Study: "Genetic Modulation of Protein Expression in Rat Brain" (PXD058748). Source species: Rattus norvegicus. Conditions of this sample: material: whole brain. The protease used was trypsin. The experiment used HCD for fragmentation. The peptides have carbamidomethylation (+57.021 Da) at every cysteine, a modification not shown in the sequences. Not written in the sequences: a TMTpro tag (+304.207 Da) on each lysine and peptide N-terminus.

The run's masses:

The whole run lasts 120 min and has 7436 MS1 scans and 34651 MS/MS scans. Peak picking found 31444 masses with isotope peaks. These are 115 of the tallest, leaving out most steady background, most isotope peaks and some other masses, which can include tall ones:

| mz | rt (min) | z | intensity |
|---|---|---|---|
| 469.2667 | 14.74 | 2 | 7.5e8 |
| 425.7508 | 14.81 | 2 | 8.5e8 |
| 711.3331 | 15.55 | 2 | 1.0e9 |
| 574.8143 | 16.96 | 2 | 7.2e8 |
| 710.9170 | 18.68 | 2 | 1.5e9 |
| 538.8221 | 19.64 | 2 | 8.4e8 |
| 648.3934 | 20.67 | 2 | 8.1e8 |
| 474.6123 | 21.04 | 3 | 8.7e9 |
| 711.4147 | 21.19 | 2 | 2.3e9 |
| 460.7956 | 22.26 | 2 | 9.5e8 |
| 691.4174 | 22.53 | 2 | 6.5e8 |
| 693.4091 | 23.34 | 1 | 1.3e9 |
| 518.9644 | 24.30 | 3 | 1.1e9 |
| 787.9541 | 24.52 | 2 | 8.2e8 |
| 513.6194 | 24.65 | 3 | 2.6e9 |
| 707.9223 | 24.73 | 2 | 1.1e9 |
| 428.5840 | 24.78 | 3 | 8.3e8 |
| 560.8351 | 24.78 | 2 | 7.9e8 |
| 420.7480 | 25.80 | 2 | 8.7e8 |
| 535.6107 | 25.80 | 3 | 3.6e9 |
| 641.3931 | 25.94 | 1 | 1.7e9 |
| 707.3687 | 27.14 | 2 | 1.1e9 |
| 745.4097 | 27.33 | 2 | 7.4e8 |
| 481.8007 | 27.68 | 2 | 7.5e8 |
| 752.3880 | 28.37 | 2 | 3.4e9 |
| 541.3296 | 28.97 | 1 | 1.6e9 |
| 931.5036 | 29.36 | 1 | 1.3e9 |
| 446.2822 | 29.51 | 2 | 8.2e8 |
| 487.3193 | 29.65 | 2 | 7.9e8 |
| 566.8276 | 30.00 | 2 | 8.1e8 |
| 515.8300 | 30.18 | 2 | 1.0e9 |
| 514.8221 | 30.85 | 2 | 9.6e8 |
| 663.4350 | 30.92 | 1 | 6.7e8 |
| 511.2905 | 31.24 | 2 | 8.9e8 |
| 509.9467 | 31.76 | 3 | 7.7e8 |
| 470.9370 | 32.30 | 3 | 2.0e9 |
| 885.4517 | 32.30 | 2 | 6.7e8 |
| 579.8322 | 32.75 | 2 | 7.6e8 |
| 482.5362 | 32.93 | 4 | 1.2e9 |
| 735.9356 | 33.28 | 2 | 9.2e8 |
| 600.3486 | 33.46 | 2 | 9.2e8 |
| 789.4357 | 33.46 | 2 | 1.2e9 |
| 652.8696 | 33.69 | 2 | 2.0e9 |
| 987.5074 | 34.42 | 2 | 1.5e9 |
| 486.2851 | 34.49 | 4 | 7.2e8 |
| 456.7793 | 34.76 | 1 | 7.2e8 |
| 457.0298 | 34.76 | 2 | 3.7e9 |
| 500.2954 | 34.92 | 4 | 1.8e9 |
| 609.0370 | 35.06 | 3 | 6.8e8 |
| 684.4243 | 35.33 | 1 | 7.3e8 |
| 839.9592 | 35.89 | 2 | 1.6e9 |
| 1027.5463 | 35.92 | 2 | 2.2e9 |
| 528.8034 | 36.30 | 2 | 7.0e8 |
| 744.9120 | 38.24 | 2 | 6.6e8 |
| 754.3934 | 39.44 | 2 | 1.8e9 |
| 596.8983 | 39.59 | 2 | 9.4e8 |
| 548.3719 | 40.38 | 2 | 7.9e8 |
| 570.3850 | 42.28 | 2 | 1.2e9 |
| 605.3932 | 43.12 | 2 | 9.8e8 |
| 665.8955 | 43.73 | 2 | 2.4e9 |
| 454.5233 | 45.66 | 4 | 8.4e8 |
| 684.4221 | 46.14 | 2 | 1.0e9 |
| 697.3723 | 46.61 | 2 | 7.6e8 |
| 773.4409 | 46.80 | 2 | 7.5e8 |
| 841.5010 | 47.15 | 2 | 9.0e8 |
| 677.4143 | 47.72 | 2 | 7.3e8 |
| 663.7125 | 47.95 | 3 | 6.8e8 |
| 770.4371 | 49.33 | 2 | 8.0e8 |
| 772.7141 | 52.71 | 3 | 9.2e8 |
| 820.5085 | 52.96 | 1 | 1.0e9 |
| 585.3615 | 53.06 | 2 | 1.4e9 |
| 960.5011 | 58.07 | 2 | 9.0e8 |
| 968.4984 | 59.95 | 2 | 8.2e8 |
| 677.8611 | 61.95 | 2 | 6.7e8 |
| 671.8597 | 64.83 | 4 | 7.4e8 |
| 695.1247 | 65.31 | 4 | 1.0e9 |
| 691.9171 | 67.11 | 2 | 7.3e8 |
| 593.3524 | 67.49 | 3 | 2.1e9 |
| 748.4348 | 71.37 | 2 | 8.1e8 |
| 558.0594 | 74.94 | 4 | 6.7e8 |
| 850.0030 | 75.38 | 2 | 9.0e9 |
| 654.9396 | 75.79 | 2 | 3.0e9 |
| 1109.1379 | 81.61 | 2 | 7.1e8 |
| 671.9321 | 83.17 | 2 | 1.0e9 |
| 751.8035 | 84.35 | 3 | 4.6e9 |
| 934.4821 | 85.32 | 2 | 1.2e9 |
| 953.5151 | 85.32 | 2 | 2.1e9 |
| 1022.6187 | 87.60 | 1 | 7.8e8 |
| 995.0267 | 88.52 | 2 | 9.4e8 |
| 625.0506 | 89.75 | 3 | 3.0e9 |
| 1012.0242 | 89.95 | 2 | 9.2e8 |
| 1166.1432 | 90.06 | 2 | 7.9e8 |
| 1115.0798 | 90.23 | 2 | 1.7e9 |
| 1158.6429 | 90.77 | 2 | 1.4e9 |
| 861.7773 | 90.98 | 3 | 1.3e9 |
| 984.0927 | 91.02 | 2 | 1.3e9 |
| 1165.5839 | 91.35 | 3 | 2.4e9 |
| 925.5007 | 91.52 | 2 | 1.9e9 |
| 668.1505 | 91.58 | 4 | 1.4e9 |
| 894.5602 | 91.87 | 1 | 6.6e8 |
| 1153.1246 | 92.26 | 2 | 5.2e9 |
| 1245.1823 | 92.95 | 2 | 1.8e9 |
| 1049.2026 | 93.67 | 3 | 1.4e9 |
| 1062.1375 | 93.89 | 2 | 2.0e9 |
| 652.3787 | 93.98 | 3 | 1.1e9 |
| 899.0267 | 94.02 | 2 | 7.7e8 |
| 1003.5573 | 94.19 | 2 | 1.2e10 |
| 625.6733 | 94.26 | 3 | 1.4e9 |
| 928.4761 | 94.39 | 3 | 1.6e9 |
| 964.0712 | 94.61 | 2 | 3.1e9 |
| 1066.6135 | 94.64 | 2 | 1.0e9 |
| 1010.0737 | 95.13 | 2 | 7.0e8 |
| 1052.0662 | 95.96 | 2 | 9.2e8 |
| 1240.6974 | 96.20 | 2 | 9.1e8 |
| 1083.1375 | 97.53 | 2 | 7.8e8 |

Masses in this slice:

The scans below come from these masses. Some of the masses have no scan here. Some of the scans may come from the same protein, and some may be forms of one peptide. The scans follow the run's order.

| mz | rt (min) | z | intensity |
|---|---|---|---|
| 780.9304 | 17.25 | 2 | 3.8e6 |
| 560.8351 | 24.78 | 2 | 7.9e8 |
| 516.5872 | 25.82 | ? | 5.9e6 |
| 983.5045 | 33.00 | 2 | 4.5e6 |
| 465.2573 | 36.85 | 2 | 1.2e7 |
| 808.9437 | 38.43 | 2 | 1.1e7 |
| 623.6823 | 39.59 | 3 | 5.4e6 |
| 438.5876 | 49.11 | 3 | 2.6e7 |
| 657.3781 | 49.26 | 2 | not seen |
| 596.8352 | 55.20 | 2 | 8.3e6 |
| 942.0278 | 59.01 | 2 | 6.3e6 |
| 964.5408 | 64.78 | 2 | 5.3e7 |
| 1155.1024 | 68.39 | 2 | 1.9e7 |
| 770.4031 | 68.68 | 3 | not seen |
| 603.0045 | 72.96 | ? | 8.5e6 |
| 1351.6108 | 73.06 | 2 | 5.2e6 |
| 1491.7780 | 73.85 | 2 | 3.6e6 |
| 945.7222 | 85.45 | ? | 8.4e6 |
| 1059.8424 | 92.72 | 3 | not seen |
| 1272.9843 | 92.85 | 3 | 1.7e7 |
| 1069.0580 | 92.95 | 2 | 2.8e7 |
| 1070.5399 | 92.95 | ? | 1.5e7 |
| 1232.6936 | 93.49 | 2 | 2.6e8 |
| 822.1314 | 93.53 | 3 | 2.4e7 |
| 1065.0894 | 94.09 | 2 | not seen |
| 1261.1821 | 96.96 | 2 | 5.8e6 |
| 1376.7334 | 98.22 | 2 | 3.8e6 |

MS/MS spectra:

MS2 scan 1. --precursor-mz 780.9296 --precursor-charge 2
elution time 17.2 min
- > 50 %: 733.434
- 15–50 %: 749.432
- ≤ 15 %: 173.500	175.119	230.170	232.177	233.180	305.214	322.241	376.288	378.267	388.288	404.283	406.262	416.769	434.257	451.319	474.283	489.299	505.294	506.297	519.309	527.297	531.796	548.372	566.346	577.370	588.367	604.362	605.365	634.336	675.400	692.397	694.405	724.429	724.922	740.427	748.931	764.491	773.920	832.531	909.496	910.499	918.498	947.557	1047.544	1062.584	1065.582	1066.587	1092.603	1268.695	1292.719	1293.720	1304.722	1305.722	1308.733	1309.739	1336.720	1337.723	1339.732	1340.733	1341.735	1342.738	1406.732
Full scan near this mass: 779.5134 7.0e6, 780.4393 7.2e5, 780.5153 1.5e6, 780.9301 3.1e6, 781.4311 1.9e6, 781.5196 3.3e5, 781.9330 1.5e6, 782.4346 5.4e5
Annotation: 451.319 -> y1 +K, 566.346 -> y2 +D, 694.405 -> y3 +Q, 909.496 -> y5 +SQ, 406.262 -> b1 +T, 489.299 -> b2-CH4SO, 588.367 -> b3-CH4SO, 675.400 -> b4-CH4SO, 378.267 -> a1, 748.931 -> precursor-CH4SO(2+), 305.214 -> intact tag
Proposed sequence: TM[Oxidation]VSQQDK [probable, 90%]
Source protein: ATP-binding cassette sub-family D member 3 (Abcd3, P16970)

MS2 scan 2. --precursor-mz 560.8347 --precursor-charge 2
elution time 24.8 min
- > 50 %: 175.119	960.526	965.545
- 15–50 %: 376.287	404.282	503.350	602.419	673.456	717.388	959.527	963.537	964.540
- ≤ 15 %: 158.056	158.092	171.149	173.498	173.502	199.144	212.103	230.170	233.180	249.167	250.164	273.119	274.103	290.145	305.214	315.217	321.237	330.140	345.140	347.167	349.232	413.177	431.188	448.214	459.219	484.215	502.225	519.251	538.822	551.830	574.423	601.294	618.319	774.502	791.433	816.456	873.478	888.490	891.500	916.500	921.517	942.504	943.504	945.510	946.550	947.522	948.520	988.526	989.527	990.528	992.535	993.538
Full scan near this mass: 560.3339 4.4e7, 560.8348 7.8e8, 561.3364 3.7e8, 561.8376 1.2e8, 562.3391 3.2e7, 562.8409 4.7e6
Annotation: 175.119 -> y1 +R, 448.214 -> y4 +EGS, 519.251 -> y5 +A, 618.319 -> y6 +V, 717.388 -> y7 +V, 404.282 -> b1 +V, 503.350 -> b2 +V, 602.419 -> b3 +V, 673.456 -> b4 +A, 946.550 -> b7 +EGS, 158.092 -> y1-NH3, 431.188 -> y4-NH3, 502.225 -> y5-NH3, 601.294 -> y6-NH3, 376.287 -> a1, 574.423 -> a3, 551.830 -> precursor-H2O(2+), 171.149 -> internal-VV-CO, 199.144 -> internal-VV, 274.103 -> internal-EGS, 345.140 -> internal-AEGS, 305.214 -> intact tag
Proposed sequence: VVVAEGSR [likely, 70%]
Source protein: RCG45770 (rCG_45770, A6JTZ8), if the peptide is right

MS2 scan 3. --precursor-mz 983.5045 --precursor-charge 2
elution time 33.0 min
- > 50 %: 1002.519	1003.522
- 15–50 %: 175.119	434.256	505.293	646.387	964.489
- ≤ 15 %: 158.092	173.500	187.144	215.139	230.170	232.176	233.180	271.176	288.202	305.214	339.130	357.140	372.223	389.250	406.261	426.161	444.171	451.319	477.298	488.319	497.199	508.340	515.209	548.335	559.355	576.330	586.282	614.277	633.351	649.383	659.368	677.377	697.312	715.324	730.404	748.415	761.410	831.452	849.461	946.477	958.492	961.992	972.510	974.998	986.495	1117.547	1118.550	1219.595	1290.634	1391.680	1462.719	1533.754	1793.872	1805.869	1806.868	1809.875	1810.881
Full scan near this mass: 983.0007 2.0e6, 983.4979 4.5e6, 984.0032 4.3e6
Annotation: 175.119 -> y1 +R, 288.202 -> y2 +L, 389.250 -> y3 +T, 488.319 -> y4 +V, 559.355 -> y5 +A, 646.387 -> y6 +S, 761.410 -> y7 +D, 1002.519 -> y10 +PGS, 1117.547 -> y11 +D, 434.256 -> b1 +E, 505.293 -> b2 +A, 576.330 -> b3 +A, 677.377 -> b4 +T, 748.415 -> b5 +A, 849.461 -> b6 +T, 964.489 -> b7 +D, 158.092 -> y1-NH3, 271.176 -> y2-NH3, 372.223 -> y3-NH3, 659.368 -> b4-H2O, 730.404 -> b5-H2O, 831.452 -> b6-H2O, 946.477 -> b7-H2O, 406.261 -> a1, 477.298 -> a2, 548.335 -> a3, 649.383 -> a4, 974.998 -> precursor-NH3(2+), 187.144 -> internal-TL-CO, 215.139 -> internal-TL, 357.140 -> internal-DPGS, 444.171 -> internal-PGSDS, 515.209 -> internal-PGSDSA, 305.214 -> intact tag, 1003.522 -> y10 M+1
Proposed sequence: EAATATDPGSDSAVTLR [confident, 99%]
Source protein: Solute carrier family 30, member 10 (Slc30a10, D3ZJB7)

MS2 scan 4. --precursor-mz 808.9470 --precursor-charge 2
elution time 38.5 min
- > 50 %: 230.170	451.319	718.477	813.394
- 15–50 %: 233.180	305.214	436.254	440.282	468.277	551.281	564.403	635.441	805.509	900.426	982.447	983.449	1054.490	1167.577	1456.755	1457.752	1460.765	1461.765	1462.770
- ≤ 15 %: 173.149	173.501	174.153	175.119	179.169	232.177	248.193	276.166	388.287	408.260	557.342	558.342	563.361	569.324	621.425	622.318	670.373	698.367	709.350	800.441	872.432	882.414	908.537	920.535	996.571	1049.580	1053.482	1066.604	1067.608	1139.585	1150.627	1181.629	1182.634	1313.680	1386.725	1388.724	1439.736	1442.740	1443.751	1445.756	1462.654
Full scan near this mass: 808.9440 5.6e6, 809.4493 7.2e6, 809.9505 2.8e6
Annotation: 451.319 -> y1 +K, 564.403 -> y2 +I, 635.441 -> y3 +A, 908.537 -> y6 +TGD, 1066.604 -> y8 +AS, 1181.629 -> y9 +D, 436.254 -> b1 +M, 551.281 -> b2 +D, 622.318 -> b3 +A, 709.350 -> b4 +S, 982.447 -> b7 +TGD, 1053.482 -> b8 +A, 1049.580 -> y8-NH3, 408.260 -> a1, 305.214 -> intact tag, 1182.634 -> y9 M+1
Proposed sequence: MDASTGDAIK [confident, 99%]
Source protein: FERM domain containing kindlin 2 (Fermt2, A0A8I6G699)

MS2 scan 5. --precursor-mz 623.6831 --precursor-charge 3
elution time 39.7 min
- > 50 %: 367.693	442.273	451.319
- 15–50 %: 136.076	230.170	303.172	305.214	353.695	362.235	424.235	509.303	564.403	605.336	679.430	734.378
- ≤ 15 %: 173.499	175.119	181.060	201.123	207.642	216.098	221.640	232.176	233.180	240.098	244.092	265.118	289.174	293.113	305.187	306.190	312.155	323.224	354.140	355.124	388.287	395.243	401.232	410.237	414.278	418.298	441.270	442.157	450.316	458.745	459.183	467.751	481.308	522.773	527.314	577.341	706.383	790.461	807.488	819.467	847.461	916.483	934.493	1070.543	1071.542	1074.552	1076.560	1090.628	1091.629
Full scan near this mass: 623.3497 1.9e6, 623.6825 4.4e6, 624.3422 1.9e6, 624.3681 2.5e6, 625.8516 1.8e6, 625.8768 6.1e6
Annotation: 451.319 -> y1 +K, 564.403 -> y2 +I, 679.430 -> y3 +D, 807.488 -> y4 +Q, 442.273 -> b1 +H, 221.640 -> b1(2+), 605.336 -> b2 +Y, 303.172 -> b2(2+), 734.378 -> b3 +E, 367.693 -> b3(2+), 847.461 -> b4 +I, 424.235 -> b4(2+), 934.493 -> b5 +S, 467.751 -> b5(2+), 790.461 -> y4-NH3, 395.243 -> y4-H2O(2+), 916.483 -> b5-H2O, 458.745 -> b5-H2O(2+), 522.773 -> b6-H2O(2+), 414.278 -> a1, 577.341 -> a2, 706.383 -> a3, 819.467 -> a4, 201.123 -> internal-IS, 216.098 -> internal-SQ, 244.092 -> internal-QD, 265.118 -> internal-YE-CO, 293.113 -> internal-YE, 459.183 -> internal-SQQD, 136.076 -> Imm-Y, 305.214 -> intact tag
Proposed sequence: HYEISQQDIK [confident, 99%]
Source protein: SOS Ras/Rho guanine nucleotide exchange factor 2 (Sos2, A0ABK0M1M3)

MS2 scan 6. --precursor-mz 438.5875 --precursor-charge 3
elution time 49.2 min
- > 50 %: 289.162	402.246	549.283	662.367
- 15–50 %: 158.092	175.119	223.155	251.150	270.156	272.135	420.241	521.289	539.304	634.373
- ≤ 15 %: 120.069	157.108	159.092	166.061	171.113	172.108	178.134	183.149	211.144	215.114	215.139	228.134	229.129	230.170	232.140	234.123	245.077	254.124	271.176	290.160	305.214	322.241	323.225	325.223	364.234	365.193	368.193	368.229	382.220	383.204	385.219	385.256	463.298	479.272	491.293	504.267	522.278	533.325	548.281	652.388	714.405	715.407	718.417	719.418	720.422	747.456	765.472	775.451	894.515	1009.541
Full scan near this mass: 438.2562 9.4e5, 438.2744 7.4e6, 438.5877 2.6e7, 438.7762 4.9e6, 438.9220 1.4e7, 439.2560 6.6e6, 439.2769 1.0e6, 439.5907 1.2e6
Annotation: 175.119 -> y1 +R, 232.140 -> y2 +G, 289.162 -> y3 +G, 402.246 -> y4 +L, 539.304 -> y5 +H, 270.156 -> y5(2+), 652.388 -> y6 +L, 765.472 -> y7 +L, 894.515 -> y8 +E, 420.241 -> b1 +D, 549.283 -> b2 +E, 662.367 -> b3 +L, 775.451 -> b4 +L, 157.108 -> y1-H2O, 158.092 -> y1-NH3, 215.114 -> y2-NH3, 272.135 -> y3-NH3, 385.219 -> y4-NH3, 522.278 -> y5-NH3, 521.289 -> a2, 634.373 -> a3, 747.456 -> a4, 171.113 -> internal-LG, 223.155 -> internal-LH-CO, 228.134 -> internal-LGG, 251.150 -> internal-LH, 364.234 -> internal-LLH, 365.193 -> internal-HLGG, 305.214 -> intact tag
Proposed sequence: DELLHLGGR [confident, 99%]
Source protein: SKI3 subunit of superkiller complex (Skic3, D3ZL50)

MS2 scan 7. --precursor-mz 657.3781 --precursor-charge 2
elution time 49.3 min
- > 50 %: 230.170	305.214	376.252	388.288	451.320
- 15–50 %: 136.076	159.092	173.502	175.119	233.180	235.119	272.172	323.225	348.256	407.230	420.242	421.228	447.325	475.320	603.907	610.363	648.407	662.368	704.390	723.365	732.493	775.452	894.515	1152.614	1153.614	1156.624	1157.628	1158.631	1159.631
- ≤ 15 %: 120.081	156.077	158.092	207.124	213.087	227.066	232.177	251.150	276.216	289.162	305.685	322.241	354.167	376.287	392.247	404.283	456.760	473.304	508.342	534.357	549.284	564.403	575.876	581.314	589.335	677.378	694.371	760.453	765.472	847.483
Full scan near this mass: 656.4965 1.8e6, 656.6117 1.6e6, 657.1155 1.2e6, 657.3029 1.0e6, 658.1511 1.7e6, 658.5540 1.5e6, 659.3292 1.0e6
Same neutral mass as scan 6, in a different charge state and at about the same time. Shared peaks include scan 6's b1, b2, b3, b4, y1, y3, y7 and y8.
Annotation: 175.119 -> y1 +R, 289.162 -> y3 +GG, 765.472 -> y7, 894.515 -> y8 +E, 420.242 -> b1 +D, 549.284 -> b2 +E, 662.368 -> b3 +L, 775.452 -> b4 +L, 456.760 -> b5(2+) +H, 158.092 -> y1-NH3, 392.247 -> a1, 305.214 -> intact tag
Proposed sequence: DELLHLGGR [probable, 90%]
Source protein: SKI3 subunit of superkiller complex (Skic3, D3ZL50)

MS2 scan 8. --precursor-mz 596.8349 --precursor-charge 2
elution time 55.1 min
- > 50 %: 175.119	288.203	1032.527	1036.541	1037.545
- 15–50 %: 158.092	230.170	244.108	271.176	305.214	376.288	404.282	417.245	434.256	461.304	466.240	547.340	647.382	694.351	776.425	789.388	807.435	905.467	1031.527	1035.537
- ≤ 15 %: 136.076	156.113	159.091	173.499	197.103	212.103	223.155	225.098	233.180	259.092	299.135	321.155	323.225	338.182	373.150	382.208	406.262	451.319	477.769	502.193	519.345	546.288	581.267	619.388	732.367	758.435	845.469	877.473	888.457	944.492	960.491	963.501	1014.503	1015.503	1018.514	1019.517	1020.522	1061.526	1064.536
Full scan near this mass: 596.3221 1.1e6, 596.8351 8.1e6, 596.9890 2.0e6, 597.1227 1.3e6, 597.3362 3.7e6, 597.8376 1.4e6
Annotation: 175.119 -> y1 +R, 288.203 -> y2 +L, 417.245 -> y3 +E, 546.288 -> y4 +E, 732.367 -> y5 +W, 789.388 -> y6 +G, 404.282 -> b1 +V, 461.304 -> b2 +G, 647.382 -> b3 +W, 776.425 -> b4 +E, 905.467 -> b5 +E, 158.092 -> y1-NH3, 271.176 -> y2-NH3, 376.288 -> a1, 619.388 -> a3, 877.473 -> a5, 373.150 -> internal-GWE, 502.193 -> internal-GWEE, 159.091 -> Imm-W, 305.214 -> intact tag
Proposed sequence: VGWEELR [confident, 99%]
Source protein: Reticulocalbin-3 (Rcn3, I6L9G5)

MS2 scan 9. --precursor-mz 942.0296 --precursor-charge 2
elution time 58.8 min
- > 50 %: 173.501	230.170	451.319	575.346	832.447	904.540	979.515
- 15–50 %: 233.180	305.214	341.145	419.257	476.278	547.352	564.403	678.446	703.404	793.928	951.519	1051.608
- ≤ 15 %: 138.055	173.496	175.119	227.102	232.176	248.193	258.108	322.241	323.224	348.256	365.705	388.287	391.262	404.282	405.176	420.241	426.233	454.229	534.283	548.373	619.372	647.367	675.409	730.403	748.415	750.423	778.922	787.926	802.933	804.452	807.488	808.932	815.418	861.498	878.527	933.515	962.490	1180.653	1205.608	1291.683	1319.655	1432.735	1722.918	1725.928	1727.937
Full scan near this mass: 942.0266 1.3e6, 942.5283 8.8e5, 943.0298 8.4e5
Annotation: 451.319 -> y1 +K, 564.403 -> y2 +I, 678.446 -> y3 +N, 807.488 -> y4 +E, 904.540 -> y5 +P, 1051.608 -> y6 +F, 1180.653 -> y7 +E, 419.257 -> b1 +N, 476.278 -> b2 +G, 575.346 -> b3 +V, 703.404 -> b4 +Q, 832.447 -> b5 +E, 979.515 -> b6 +F, 1205.608 -> b8 +PE, 1319.655 -> b9 +N, 1432.735 -> b10 +I, 1291.683 -> y8-NH3, 815.418 -> b5-NH3, 962.490 -> b6-NH3, 391.262 -> a1, 547.352 -> a3, 675.409 -> a4, 804.452 -> a5, 951.519 -> a6, 933.515 -> precursor-NH3(2+), 227.102 -> internal-PE, 258.108 -> internal-QE, 341.145 -> internal-PEN, 405.176 -> internal-QEF, 454.229 -> internal-PENI, 305.214 -> intact tag
Proposed sequence: NGVQEFPENIK [confident, 99%]
Source protein: Leucine-rich repeat-containing protein 7 (Lrrc7, P70587)

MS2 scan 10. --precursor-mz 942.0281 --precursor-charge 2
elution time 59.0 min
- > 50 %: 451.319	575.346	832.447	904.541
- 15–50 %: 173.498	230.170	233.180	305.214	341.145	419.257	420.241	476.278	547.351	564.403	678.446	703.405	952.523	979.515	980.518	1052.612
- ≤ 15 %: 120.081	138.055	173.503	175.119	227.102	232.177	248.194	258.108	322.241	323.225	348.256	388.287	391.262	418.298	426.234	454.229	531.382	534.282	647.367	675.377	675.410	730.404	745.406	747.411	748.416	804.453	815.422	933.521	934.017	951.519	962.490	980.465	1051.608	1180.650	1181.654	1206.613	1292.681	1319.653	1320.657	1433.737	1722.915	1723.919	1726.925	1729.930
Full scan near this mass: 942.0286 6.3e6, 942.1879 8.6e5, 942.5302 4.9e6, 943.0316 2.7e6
The same precursor as scan 9 and at about the same time. Recurring here: scan 9's b6, b9, y1, y2, y3, y5, y6 and y7.
Annotation: 451.319 -> y1 +K, 564.403 -> y2 +I, 678.446 -> y3 +N, 904.541 -> y5 +PE, 1051.608 -> y6 +F, 1180.650 -> y7 +E, 419.257 -> b1 +N, 476.278 -> b2 +G, 575.346 -> b3 +V, 703.405 -> b4 +Q, 832.447 -> b5 +E, 979.515 -> b6 +F, 1319.653 -> b9 +PEN, 815.422 -> b5-NH3, 962.490 -> b6-NH3, 391.262 -> a1, 547.351 -> a3, 675.410 -> a4, 804.453 -> a5, 951.519 -> a6, 933.521 -> precursor-NH3(2+), 227.102 -> internal-PE, 258.108 -> internal-QE, 341.145 -> internal-PEN, 454.229 -> internal-PENI, 120.081 -> Imm-F, 305.214 -> intact tag, 934.017 -> precursor-NH3(2+) M+1, 952.523 -> a6 M+1, 980.518 -> b6 M+1
Proposed sequence: NGVQEFPENIK [confident, 99%]
Source protein: Leucine-rich repeat-containing protein 7 (Lrrc7, P70587)

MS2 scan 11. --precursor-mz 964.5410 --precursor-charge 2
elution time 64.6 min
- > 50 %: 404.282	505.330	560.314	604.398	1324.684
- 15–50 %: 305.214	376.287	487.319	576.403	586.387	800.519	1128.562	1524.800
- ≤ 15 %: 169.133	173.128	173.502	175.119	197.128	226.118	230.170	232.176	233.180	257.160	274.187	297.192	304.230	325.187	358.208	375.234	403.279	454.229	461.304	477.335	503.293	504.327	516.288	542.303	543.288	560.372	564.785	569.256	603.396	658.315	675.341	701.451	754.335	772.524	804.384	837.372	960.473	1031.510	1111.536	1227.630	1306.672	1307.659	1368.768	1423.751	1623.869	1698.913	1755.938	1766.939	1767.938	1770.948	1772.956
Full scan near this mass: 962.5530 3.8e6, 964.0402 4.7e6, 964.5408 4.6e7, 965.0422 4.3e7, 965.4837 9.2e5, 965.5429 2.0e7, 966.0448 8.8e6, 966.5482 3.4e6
Annotation: 175.119 -> y1 +R, 274.187 -> y2 +V, 375.234 -> y3 +T, 503.293 -> y4 +Q, 560.314 -> y5 +G, 675.341 -> y6 +D, 804.384 -> y7 +E, 960.473 -> y9 +GV, 1031.510 -> y10 +A, 1128.562 -> y11 +P, 564.785 -> y11(2+), 1227.630 -> y12 +V, 1324.684 -> y13 +P, 1423.751 -> y14 +V, 1524.800 -> y15 +T, 404.282 -> b1 +V, 505.330 -> b2 +T, 604.398 -> b3 +V, 701.451 -> b4 +P, 800.519 -> b5 +V, 1368.768 -> b11, 257.160 -> y2-NH3, 358.208 -> y3-NH3, 542.303 -> y5-H2O, 543.288 -> y5-NH3, 658.315 -> y6-NH3, 1111.536 -> y11-NH3, 1306.672 -> y13-H2O, 1307.659 -> y13-NH3, 487.319 -> b2-H2O, 586.387 -> b3-H2O, 376.287 -> a1, 477.335 -> a2, 576.403 -> a3, 772.524 -> a5, 169.133 -> internal-VP-CO, 197.128 -> internal-VP, 226.118 -> internal-PAG, 325.187 -> internal-VPAG, 454.229 -> internal-PAGVE, 569.256 -> internal-PAGVED, 305.214 -> intact tag
Proposed sequence: VTVPVPAGVEDGQTVR [confident, 99%]
Source protein: DnaJ homolog subfamily A member 3, mitochondrial (Dnaja3, A6K4R9)

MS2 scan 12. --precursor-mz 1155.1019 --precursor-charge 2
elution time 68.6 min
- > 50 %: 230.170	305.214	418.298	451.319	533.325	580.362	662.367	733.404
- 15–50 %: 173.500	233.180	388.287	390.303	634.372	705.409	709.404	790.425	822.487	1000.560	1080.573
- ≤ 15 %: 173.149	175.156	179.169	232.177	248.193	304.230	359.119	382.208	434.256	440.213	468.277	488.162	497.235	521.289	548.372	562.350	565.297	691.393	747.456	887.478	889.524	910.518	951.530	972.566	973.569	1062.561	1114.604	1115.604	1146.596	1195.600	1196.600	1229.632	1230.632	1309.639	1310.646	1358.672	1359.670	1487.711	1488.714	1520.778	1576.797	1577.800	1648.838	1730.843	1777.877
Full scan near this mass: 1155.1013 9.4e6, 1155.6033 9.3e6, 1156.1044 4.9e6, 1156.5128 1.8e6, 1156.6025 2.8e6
Annotation: 451.319 -> y1 +K, 580.362 -> y2 +E, 709.404 -> y3 +E, 822.487 -> y4 +L, 951.530 -> y5 +E, 1080.573 -> y6 +E, 1195.600 -> y7 +D, 1309.639 -> y8 +N, 1576.797 -> y11 +GPL, 418.298 -> b1 +I, 533.325 -> b2 +D, 662.367 -> b3 +E, 733.404 -> b4 +A, 790.425 -> b5 +G, 887.478 -> b6 +P, 1000.560 -> b7 +L, 1114.604 -> b8 +N, 1229.632 -> b9 +D, 1358.672 -> b10 +E, 1487.711 -> b11 +E, 562.350 -> y2-H2O, 691.393 -> y3-H2O, 1062.561 -> y6-H2O, 390.303 -> a1, 634.372 -> a3, 705.409 -> a4, 972.566 -> a7, 1146.596 -> precursor-NH3(2+), 359.119 -> internal-NDE, 382.208 -> internal-GPLN, 440.213 -> internal-PLND, 488.162 -> internal-NDEE, 305.214 -> intact tag, 973.569 -> a7 M+1, 1115.604 -> b8 M+1, 1196.600 -> y7 M+1, 1230.632 -> b9 M+1, 1310.646 -> y8 M+1, 1359.670 -> b10 M+1, 1488.714 -> b11 M+1
Proposed sequence: IDEAGPLNDEELEEK [confident, 99%]
Source protein: SWI/SNF related, matrix associated, actin dependent regulator of chromatin, subfamily a, member 5 (Smarca5, A0A8I5ZQQ5)

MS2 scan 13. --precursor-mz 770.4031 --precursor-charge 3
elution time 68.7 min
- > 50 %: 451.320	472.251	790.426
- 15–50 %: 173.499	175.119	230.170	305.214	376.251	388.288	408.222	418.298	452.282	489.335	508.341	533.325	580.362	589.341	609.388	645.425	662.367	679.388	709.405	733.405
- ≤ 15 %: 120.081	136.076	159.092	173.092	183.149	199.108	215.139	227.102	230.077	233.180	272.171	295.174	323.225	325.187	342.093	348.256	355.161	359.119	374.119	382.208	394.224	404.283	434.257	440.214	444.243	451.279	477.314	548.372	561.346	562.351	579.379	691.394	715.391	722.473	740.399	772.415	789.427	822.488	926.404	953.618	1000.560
Same neutral mass as scan 12, at another charge and at about the same time. The peaks in common include scan 12's b3, b4, b5, b7, y1, y2, y3 and y4.
Annotation: 451.320 -> y1 +K, 580.362 -> y2 +E, 709.405 -> y3 +E, 822.488 -> y4 +L, 418.298 -> b1 +I, 533.325 -> b2 +D, 662.367 -> b3 +E, 733.405 -> b4 +A, 790.426 -> b5 +G, 1000.560 -> b7 +PL, 562.351 -> y2-H2O, 691.394 -> y3-H2O, 715.391 -> b4-H2O, 772.415 -> b5-H2O, 325.187 -> internal-PLN, 355.161 -> internal-EAGP, 359.119 -> internal-NDE, 374.119 -> internal-DEE, 382.208 -> internal-GPLN, 440.214 -> internal-PLND, 305.214 -> intact tag
Proposed sequence: IDEAGPLNDEELEEK [confident, 99%]
Source protein: SWI/SNF related, matrix associated, actin dependent regulator of chromatin, subfamily a, member 5 (Smarca5, A0A8I5ZQQ5)

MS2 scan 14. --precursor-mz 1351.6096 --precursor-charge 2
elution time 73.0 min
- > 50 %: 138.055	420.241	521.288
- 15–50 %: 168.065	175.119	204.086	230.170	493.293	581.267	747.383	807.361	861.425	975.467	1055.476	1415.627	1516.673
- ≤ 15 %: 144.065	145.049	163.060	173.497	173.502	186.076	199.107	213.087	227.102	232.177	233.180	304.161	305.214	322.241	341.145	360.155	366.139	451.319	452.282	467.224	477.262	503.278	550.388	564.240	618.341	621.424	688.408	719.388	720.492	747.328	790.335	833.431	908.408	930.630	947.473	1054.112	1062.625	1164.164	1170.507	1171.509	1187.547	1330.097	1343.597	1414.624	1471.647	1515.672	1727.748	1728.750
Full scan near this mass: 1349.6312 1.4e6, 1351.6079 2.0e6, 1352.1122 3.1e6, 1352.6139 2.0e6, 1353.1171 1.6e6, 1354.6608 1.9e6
Annotation: 175.119 -> y1 +R, 304.161 -> y2 +E, 467.224 -> y3 +Y, 581.267 -> y4 +N, 807.361 -> y6 +PE, 908.408 -> y7 +T, 1055.476 -> y8 +F, 1170.507 -> y9 +D, 1414.624 -> y11 +PF, 1515.672 -> y12 +T, 1727.748 -> y14 +PD, 420.241 -> b1 +D, 521.288 -> b2 +T, 618.341 -> b3 +P, 747.383 -> b4 +E, 861.425 -> b5 +N, 975.467 -> b6 +N, 1187.547 -> b8 +PD, 564.240 -> y4-NH3, 790.335 -> y6-NH3, 503.278 -> b2-H2O, 493.293 -> a2, 719.388 -> a4, 833.431 -> a5, 947.473 -> a6, 199.107 -> internal-TP, 213.087 -> internal-PD, 227.102 -> internal-PE, 341.145 -> internal-PEN, 360.155 -> internal-PFD, 305.214 -> intact tag, 1171.509 -> y9 M+1, 1415.627 -> y11 M+1, 1728.750 -> y14 M+1
Proposed sequence: DTPENNPDTPFDFTPENYER [confident, 99%]
Source protein: NADH dehydrogenase [ubiquinone] flavoprotein 2, mitochondrial (Ndufv2, P19234)

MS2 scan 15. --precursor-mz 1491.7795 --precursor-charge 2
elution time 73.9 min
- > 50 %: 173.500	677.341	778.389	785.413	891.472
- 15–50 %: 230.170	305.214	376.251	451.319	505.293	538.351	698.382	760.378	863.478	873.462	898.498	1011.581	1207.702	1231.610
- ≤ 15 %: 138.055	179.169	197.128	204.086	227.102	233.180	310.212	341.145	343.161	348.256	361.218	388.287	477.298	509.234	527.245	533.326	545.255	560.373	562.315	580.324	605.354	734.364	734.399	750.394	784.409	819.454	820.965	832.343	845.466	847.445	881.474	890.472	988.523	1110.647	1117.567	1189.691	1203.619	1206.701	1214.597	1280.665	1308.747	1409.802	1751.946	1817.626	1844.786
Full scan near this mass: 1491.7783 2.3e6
Annotation: 451.319 -> y1 +K, 538.351 -> y2 +S, 698.382 -> y3 +C, 785.413 -> y4 +S, 898.498 -> y5 +L, 1011.581 -> y6 +L, 1110.647 -> y7 +V, 1207.702 -> y8 +P, 1308.747 -> y9 +T, 1409.802 -> y10 +T, 1751.946 -> y14, 376.251 -> b1 +A, 505.293 -> b2 +E, 562.315 -> b3 +G, 677.341 -> b4 +D, 778.389 -> b5 +T, 891.472 -> b6 +L, 988.523 -> b7 +P, 1117.567 -> b8 +E, 1231.610 -> b9 +N, 881.474 -> y5-NH3, 1189.691 -> y8-H2O, 760.378 -> b5-H2O, 873.462 -> b6-H2O, 348.256 -> a1, 477.298 -> a2, 750.394 -> a5, 863.478 -> a6, 1203.619 -> a9, 197.128 -> internal-PV, 227.102 -> internal-PE, 310.212 -> internal-PVL, 341.145 -> internal-PEN, 343.161 -> internal-PSGT, 545.255 -> internal-PSGTTT, 305.214 -> intact tag
Proposed sequence: AEGDTLPENPSGTTTPVLLSCSK [confident, 99%]
Source protein: Alsin (Als2, P0C5Y8)

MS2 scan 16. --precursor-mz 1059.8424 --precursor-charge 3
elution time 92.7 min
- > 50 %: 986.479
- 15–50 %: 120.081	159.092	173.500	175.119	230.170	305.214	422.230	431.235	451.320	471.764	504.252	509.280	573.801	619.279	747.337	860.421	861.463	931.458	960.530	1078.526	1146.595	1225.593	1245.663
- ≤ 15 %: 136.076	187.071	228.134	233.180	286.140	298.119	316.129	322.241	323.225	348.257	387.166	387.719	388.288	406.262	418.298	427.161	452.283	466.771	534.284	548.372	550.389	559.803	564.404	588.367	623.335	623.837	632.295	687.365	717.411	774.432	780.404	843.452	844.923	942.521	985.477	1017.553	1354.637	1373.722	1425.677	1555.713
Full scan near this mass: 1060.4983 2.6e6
Annotation: 175.119 -> y1 +R, 504.252 -> y4 +SNQ, 619.279 -> y5 +D, 747.337 -> y6 +Q, 860.421 -> y7 +L, 931.458 -> y8 +A, 1078.526 -> y9 +F, 1225.593 -> y10 +F, 1354.637 -> y11 +E, 1425.677 -> y12 +A, 588.367 -> b3-CH4SO, 717.411 -> b4-CH4SO, 774.432 -> b5-CH4SO, 861.463 -> b6-CH4SO, 960.530 -> b7-CH4SO, 1017.553 -> b8-CH4SO, 1146.595 -> b9-CH4SO, 1245.663 -> b10-CH4SO, 1373.722 -> b11-CH4SO, 286.140 -> internal-VGE, 387.166 -> internal-WEA, 120.081 -> Imm-F, 159.092 -> Imm-W, 305.214 -> intact tag
Proposed sequence: M[Oxidation]LSEGSVGEVQWEAEFFALQDSNQR [probable, 90%]
Source protein: Homer protein homolog 3 (Homer3, Q9Z2X5)

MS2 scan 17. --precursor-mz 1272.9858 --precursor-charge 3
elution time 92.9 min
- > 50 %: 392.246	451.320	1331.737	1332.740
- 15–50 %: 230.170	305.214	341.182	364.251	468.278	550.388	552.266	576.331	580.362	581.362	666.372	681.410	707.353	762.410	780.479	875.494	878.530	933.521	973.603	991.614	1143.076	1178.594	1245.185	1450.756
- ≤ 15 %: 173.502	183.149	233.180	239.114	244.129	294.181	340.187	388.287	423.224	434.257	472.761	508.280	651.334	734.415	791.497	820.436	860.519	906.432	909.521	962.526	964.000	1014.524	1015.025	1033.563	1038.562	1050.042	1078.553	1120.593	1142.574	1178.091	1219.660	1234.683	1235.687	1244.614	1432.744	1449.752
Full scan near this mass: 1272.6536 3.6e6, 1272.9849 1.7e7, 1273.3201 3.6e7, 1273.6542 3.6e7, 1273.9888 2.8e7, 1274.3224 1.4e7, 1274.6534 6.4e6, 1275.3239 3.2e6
Annotation: 451.320 -> y1 +K, 580.362 -> y2 +E, 681.410 -> y3 +T, 780.479 -> y4 +V, 909.521 -> y5 +E, 1038.562 -> y6 +E, 1234.683 -> y8 +PV, 1331.737 -> y9 +P, 666.372 -> y9(2+), 392.246 -> b1 +S, 576.331 -> b3 +PS, 762.410 -> b4 +W, 875.494 -> b5 +I, 962.526 -> b6 +S, 1033.563 -> b7 +A, 1120.593 -> b8 +S, 1219.660 -> b9 +V, 1449.752 -> b11 +TE, 1142.574 -> b19(2+), 1178.091 -> b20(2+) +A, 364.251 -> a1, 734.415 -> a4, 239.114 -> internal-HT, 294.181 -> internal-PPV, 340.187 -> internal-EPL, 423.224 -> internal-PPVE, 552.266 -> internal-PPVEE, 651.334 -> internal-PPVEEV, 305.214 -> intact tag, 1143.076 -> b19(2+) M+1, 1178.594 -> b20(2+) M+1, 1332.740 -> y9 M+1, 1450.756 -> b11 M+1
Proposed sequence: SPSWISASVTEPLEHTAGEAMPPVEEVTEK [confident, 99%]
Source protein: A-kinase anchor protein 12 (Akap12, Q5QD51)

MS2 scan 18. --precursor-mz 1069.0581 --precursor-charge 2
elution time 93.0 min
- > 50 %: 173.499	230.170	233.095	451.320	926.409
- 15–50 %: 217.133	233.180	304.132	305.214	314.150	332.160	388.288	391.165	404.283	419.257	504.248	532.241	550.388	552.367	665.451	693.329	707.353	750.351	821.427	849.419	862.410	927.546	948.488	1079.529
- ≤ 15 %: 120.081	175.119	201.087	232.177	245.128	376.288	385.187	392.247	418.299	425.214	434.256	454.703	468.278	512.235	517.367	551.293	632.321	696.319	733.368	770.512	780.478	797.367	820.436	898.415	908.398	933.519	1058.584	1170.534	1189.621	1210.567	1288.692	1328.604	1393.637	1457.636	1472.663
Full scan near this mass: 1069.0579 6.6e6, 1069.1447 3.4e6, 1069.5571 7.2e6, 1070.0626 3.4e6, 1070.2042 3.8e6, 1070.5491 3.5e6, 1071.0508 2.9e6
Annotation: 451.320 -> y1 +K, 552.367 -> y2 +T, 665.451 -> y3 +I, 780.478 -> y4 +D, 927.546 -> y5 +F, 1058.584 -> y6 +M, 1189.621 -> y7 +M, 1288.692 -> y8 +V, 419.257 -> b1 +N, 693.329 -> b3 +CN, 750.351 -> b4 +G, 849.419 -> b5 +V, 948.488 -> b6 +V, 1079.529 -> b7 +M, 1210.567 -> b8 +M, 1472.663 -> b10 +FD, 551.293 -> a2, 821.427 -> a5, 120.081 -> Imm-F, 305.214 -> intact tag
Proposed sequence: NCNGVVMMFDITK [confident, 99%]
Source protein: Rab-like protein 6 (Rabl6, A6JT87)

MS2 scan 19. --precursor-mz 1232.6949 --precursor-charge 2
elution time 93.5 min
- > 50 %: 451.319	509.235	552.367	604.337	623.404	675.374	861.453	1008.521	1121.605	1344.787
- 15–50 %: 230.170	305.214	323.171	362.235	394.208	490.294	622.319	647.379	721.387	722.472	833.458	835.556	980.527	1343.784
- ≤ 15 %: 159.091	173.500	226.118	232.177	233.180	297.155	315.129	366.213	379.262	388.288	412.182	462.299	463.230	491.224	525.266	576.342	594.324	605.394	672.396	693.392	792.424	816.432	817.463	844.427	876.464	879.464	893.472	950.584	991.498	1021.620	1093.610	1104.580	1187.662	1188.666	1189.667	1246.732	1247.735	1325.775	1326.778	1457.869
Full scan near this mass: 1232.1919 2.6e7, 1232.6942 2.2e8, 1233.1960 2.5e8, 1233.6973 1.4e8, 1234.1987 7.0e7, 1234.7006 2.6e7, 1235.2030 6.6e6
Annotation: 451.319 -> y1 +K, 552.367 -> y2 +T, 623.404 -> y3 +A, 722.472 -> y4 +V, 835.556 -> y5 +I, 950.584 -> y6 +D, 1021.620 -> y7 +A, 1246.732 -> y9 +PQ, 1343.784 -> y10 +P, 672.396 -> y10(2+), 362.235 -> b1 +G, 490.294 -> b2 +Q, 604.337 -> b3 +N, 675.374 -> b4 +A, 861.453 -> b5 +W, 1008.521 -> b6 +F, 1121.605 -> b7 +L, 605.394 -> y3-H2O, 1325.775 -> y10-H2O, 844.427 -> b5-NH3, 991.498 -> b6-NH3, 1104.580 -> b7-NH3, 462.299 -> a2, 576.342 -> a3, 647.379 -> a4, 833.458 -> a5, 980.527 -> a6, 1093.610 -> a7, 226.118 -> internal-PQ, 297.155 -> internal-PQA, 315.129 -> internal-QAD, 323.171 -> internal-PPQ, 394.208 -> internal-PPQA, 412.182 -> internal-PQAD, 509.235 -> internal-PPQAD, 525.266 -> internal-PQADI, 622.319 -> internal-PPQADI, 159.091 -> Imm-W, 305.214 -> intact tag, 1247.735 -> y9 M+1, 1326.778 -> y10-H2O M+1, 1344.787 -> y10 M+1
Proposed sequence: GQNAWFLPPQADIVATK [confident, 99%]
Source protein: Amino acid transporter heavy chain SLC3A2 (Slc3a2, Q794F9)

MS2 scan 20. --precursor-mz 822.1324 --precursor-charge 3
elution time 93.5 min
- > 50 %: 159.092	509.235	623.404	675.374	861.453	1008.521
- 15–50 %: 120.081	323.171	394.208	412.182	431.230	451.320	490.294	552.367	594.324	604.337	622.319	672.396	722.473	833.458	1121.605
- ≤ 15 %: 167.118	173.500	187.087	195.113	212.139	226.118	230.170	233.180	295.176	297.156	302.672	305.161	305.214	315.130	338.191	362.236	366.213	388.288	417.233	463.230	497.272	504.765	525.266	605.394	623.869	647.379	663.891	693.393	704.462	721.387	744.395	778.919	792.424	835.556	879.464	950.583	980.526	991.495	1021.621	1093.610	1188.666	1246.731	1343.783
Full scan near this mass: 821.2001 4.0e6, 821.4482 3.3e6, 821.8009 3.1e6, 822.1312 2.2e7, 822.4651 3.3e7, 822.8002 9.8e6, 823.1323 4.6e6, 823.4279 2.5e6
Same neutral mass as scan 19, at another charge and at about the same time. Recurring here: that scan's y3, y4, y5, y6, y7, y9, y10 and y10(2+).
Annotation: 451.320 -> y1 +K, 552.367 -> y2 +T, 623.404 -> y3 +A, 722.473 -> y4 +V, 835.556 -> y5 +I, 950.583 -> y6 +D, 1021.621 -> y7 +A, 1246.731 -> y9 +PQ, 623.869 -> y9(2+), 1343.783 -> y10 +P, 672.396 -> y10(2+), 362.236 -> b1 +G, 490.294 -> b2 +Q, 604.337 -> b3 +N, 675.374 -> b4 +A, 861.453 -> b5 +W, 1008.521 -> b6 +F, 1121.605 -> b7 +L, 605.394 -> y3-H2O, 704.462 -> y4-H2O, 991.495 -> b6-NH3, 647.379 -> a4, 833.458 -> a5, 980.526 -> a6, 1093.610 -> a7, 167.118 -> internal-PP-CO, 195.113 -> internal-PP, 226.118 -> internal-PQ, 297.156 -> internal-PQA, 315.130 -> internal-QAD, 323.171 -> internal-PPQ, 394.208 -> internal-PPQA, 412.182 -> internal-PQAD, 509.235 -> internal-PPQAD, 525.266 -> internal-PQADI, 622.319 -> internal-PPQADI, 120.081 -> Imm-F, 159.092 -> Imm-W, 305.214 -> intact tag
Proposed sequence: GQNAWFLPPQADIVATK [confident, 99%]
Source protein: Amino acid transporter heavy chain SLC3A2 (Slc3a2, Q794F9)

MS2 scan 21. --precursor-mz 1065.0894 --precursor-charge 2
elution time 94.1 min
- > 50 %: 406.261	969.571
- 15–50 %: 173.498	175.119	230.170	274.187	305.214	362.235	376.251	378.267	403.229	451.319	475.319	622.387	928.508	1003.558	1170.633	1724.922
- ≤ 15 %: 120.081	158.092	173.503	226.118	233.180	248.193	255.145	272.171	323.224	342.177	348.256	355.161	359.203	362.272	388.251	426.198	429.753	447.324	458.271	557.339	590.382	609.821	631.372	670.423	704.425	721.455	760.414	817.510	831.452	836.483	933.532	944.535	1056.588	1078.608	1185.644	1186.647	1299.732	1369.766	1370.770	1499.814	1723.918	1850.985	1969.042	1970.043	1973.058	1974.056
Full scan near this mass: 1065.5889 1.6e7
Annotation: 175.119 -> y1 +R, 272.171 -> y2 +P, 359.203 -> y3 +S, 458.271 -> y4 +V, 557.339 -> y5 +V, 670.423 -> y6 +I, 969.571 -> y9 +GLE, 1185.644 -> y11 +TD, 1369.766 -> y13 +AI, 1723.918 -> y16 +PQE, 406.261 -> b1 +T, 631.372 -> b3 +PQ, 760.414 -> b4 +E, 831.452 -> b5 +A, 944.535 -> b6 +I, 158.092 -> y1-NH3, 255.145 -> y2-NH3, 342.177 -> y3-NH3, 378.267 -> a1, 475.319 -> a2, 355.161 -> internal-PQE, 426.198 -> internal-PQEA, 305.214 -> intact tag, 1186.647 -> y11 M+1
Proposed sequence: TPQEAITDGLEIVVSPR [confident, 99%]
Source protein: E3 ubiquitin-protein ligase RING2 (Rnf2, Q4KLY4)

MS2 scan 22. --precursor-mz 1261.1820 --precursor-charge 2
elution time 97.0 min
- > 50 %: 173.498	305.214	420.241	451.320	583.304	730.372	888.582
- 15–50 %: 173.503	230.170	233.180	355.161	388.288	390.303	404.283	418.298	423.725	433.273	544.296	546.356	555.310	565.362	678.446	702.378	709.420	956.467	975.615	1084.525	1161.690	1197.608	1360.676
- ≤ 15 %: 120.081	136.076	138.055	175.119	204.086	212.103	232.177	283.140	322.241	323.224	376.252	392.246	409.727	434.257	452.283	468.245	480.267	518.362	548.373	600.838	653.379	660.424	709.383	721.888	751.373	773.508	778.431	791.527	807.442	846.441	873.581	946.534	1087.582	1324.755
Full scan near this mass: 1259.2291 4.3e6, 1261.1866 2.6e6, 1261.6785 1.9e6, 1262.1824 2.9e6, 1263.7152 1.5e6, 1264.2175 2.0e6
Annotation: 451.320 -> y1 +K, 565.362 -> y2 +N, 678.446 -> y3 +L, 791.527 -> y4 +L, 888.582 -> y5 +P, 975.615 -> y6 +S, 1161.690 -> y7 +W, 1324.755 -> y8 +Y, 420.241 -> b1 +D, 583.304 -> b2 +Y, 730.372 -> b3 +F, 956.467 -> b5 +PE, 1084.525 -> b6 +Q, 1197.608 -> b7 +I, 1360.676 -> b8 +Y, 392.246 -> a1, 555.310 -> a2, 702.378 -> a3, 355.161 -> internal-PEQ, 468.245 -> internal-PEQI, 120.081 -> Imm-F, 136.076 -> Imm-Y, 305.214 -> intact tag
Proposed sequence: DYFPEQIYWSPLLNK [confident, 99%]
Source protein: 1-phosphatidylinositol 3-phosphate 5-kinase (Pikfyve, A0A8I5YBG1)

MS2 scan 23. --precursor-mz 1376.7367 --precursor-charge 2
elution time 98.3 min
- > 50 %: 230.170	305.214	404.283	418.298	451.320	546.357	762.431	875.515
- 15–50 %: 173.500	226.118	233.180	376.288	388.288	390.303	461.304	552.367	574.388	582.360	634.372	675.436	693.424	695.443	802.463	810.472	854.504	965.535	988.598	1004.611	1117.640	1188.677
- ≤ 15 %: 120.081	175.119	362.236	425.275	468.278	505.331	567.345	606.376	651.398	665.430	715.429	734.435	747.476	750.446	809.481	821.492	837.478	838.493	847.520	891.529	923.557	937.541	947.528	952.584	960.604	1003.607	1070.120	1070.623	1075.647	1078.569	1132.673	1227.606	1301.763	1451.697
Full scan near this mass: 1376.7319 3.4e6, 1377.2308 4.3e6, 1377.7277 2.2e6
Annotation: 451.320 -> y1 +K, 552.367 -> y2 +T, 715.429 -> y3 +Y, 802.463 -> y4 +S, 1078.569 -> y6 +FE, 1451.697 -> y10, 404.283 -> b1 +V, 505.331 -> b2 +T, 634.372 -> b3 +E, 762.431 -> b4 +Q, 875.515 -> b5 +L, 988.598 -> b6 +I, 1117.640 -> b7 +E, 1188.677 -> b8 +A, 1301.763 -> b9 +I, 376.288 -> a1, 606.376 -> a3, 734.435 -> a4, 847.520 -> a5, 960.604 -> a6, 120.081 -> Imm-F, 305.214 -> intact tag
Proposed sequence: VTEQLIEAISNGDFESYTK [probable, 90%]
Source protein: Calcium/calmodulin-dependent protein kinase type II subunit alpha (Camk2a, P11275)

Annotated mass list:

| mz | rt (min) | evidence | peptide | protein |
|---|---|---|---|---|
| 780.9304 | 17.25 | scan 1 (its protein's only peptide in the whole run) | TM[Oxidation]VSQQDK | Abcd3 (rests on one peptide) |
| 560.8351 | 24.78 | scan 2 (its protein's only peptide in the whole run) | VVVAEGSR (uncertain) | RCG45770 (A6JTZ8), if the peptide is right (rests on one peptide) |
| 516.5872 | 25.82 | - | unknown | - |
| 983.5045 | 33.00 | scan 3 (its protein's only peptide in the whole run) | EAATATDPGSDSAVTLR | Slc30a10 (rests on one peptide) |
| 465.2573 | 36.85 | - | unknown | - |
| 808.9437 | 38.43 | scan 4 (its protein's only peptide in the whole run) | MDASTGDAIK | Fermt2 (rests on one peptide) |
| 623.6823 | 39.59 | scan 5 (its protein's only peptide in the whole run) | HYEISQQDIK | Sos2 (rests on one peptide) |
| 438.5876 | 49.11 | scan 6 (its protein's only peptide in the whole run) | DELLHLGGR | Skic3 (rests on one peptide) |
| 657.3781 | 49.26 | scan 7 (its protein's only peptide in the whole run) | DELLHLGGR | Skic3 (rests on one peptide) |
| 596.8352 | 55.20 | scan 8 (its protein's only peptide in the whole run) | VGWEELR | Rcn3 (rests on one peptide) |
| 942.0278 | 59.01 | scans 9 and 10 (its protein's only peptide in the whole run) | NGVQEFPENIK | Lrrc7 (rests on one peptide) |
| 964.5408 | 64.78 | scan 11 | VTVPVPAGVEDGQTVR | Dnaja3 |
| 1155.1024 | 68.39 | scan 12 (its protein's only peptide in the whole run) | IDEAGPLNDEELEEK | Smarca5 (rests on one peptide) |
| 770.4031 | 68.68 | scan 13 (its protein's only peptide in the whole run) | IDEAGPLNDEELEEK | Smarca5 (rests on one peptide) |
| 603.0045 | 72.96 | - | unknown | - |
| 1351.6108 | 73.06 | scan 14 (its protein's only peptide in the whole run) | DTPENNPDTPFDFTPENYER | Ndufv2 (rests on one peptide) |
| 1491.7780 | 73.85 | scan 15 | AEGDTLPENPSGTTTPVLLSCSK | Als2 |
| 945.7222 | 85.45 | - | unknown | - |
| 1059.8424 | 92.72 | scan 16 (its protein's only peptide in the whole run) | M[Oxidation]LSEGSVGEVQWEAEFFALQDSNQR | Homer3 (rests on one peptide) |
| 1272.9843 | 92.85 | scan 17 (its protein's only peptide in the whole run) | SPSWISASVTEPLEHTAGEAMPPVEEVTEK | Akap12 (rests on one peptide) |
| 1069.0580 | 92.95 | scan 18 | NCNGVVMMFDITK | Rabl6 |
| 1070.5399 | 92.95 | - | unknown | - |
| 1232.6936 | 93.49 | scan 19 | GQNAWFLPPQADIVATK | Slc3a2 |
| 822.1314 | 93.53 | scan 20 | GQNAWFLPPQADIVATK | Slc3a2 |
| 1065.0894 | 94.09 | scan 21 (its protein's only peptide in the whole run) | TPQEAITDGLEIVVSPR | Rnf2 (rests on one peptide) |
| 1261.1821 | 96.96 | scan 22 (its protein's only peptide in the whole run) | DYFPEQIYWSPLLNK | Pikfyve (rests on one peptide) |
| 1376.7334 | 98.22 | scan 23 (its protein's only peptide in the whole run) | VTEQLIEAISNGDFESYTK | Camk2a (rests on one peptide) |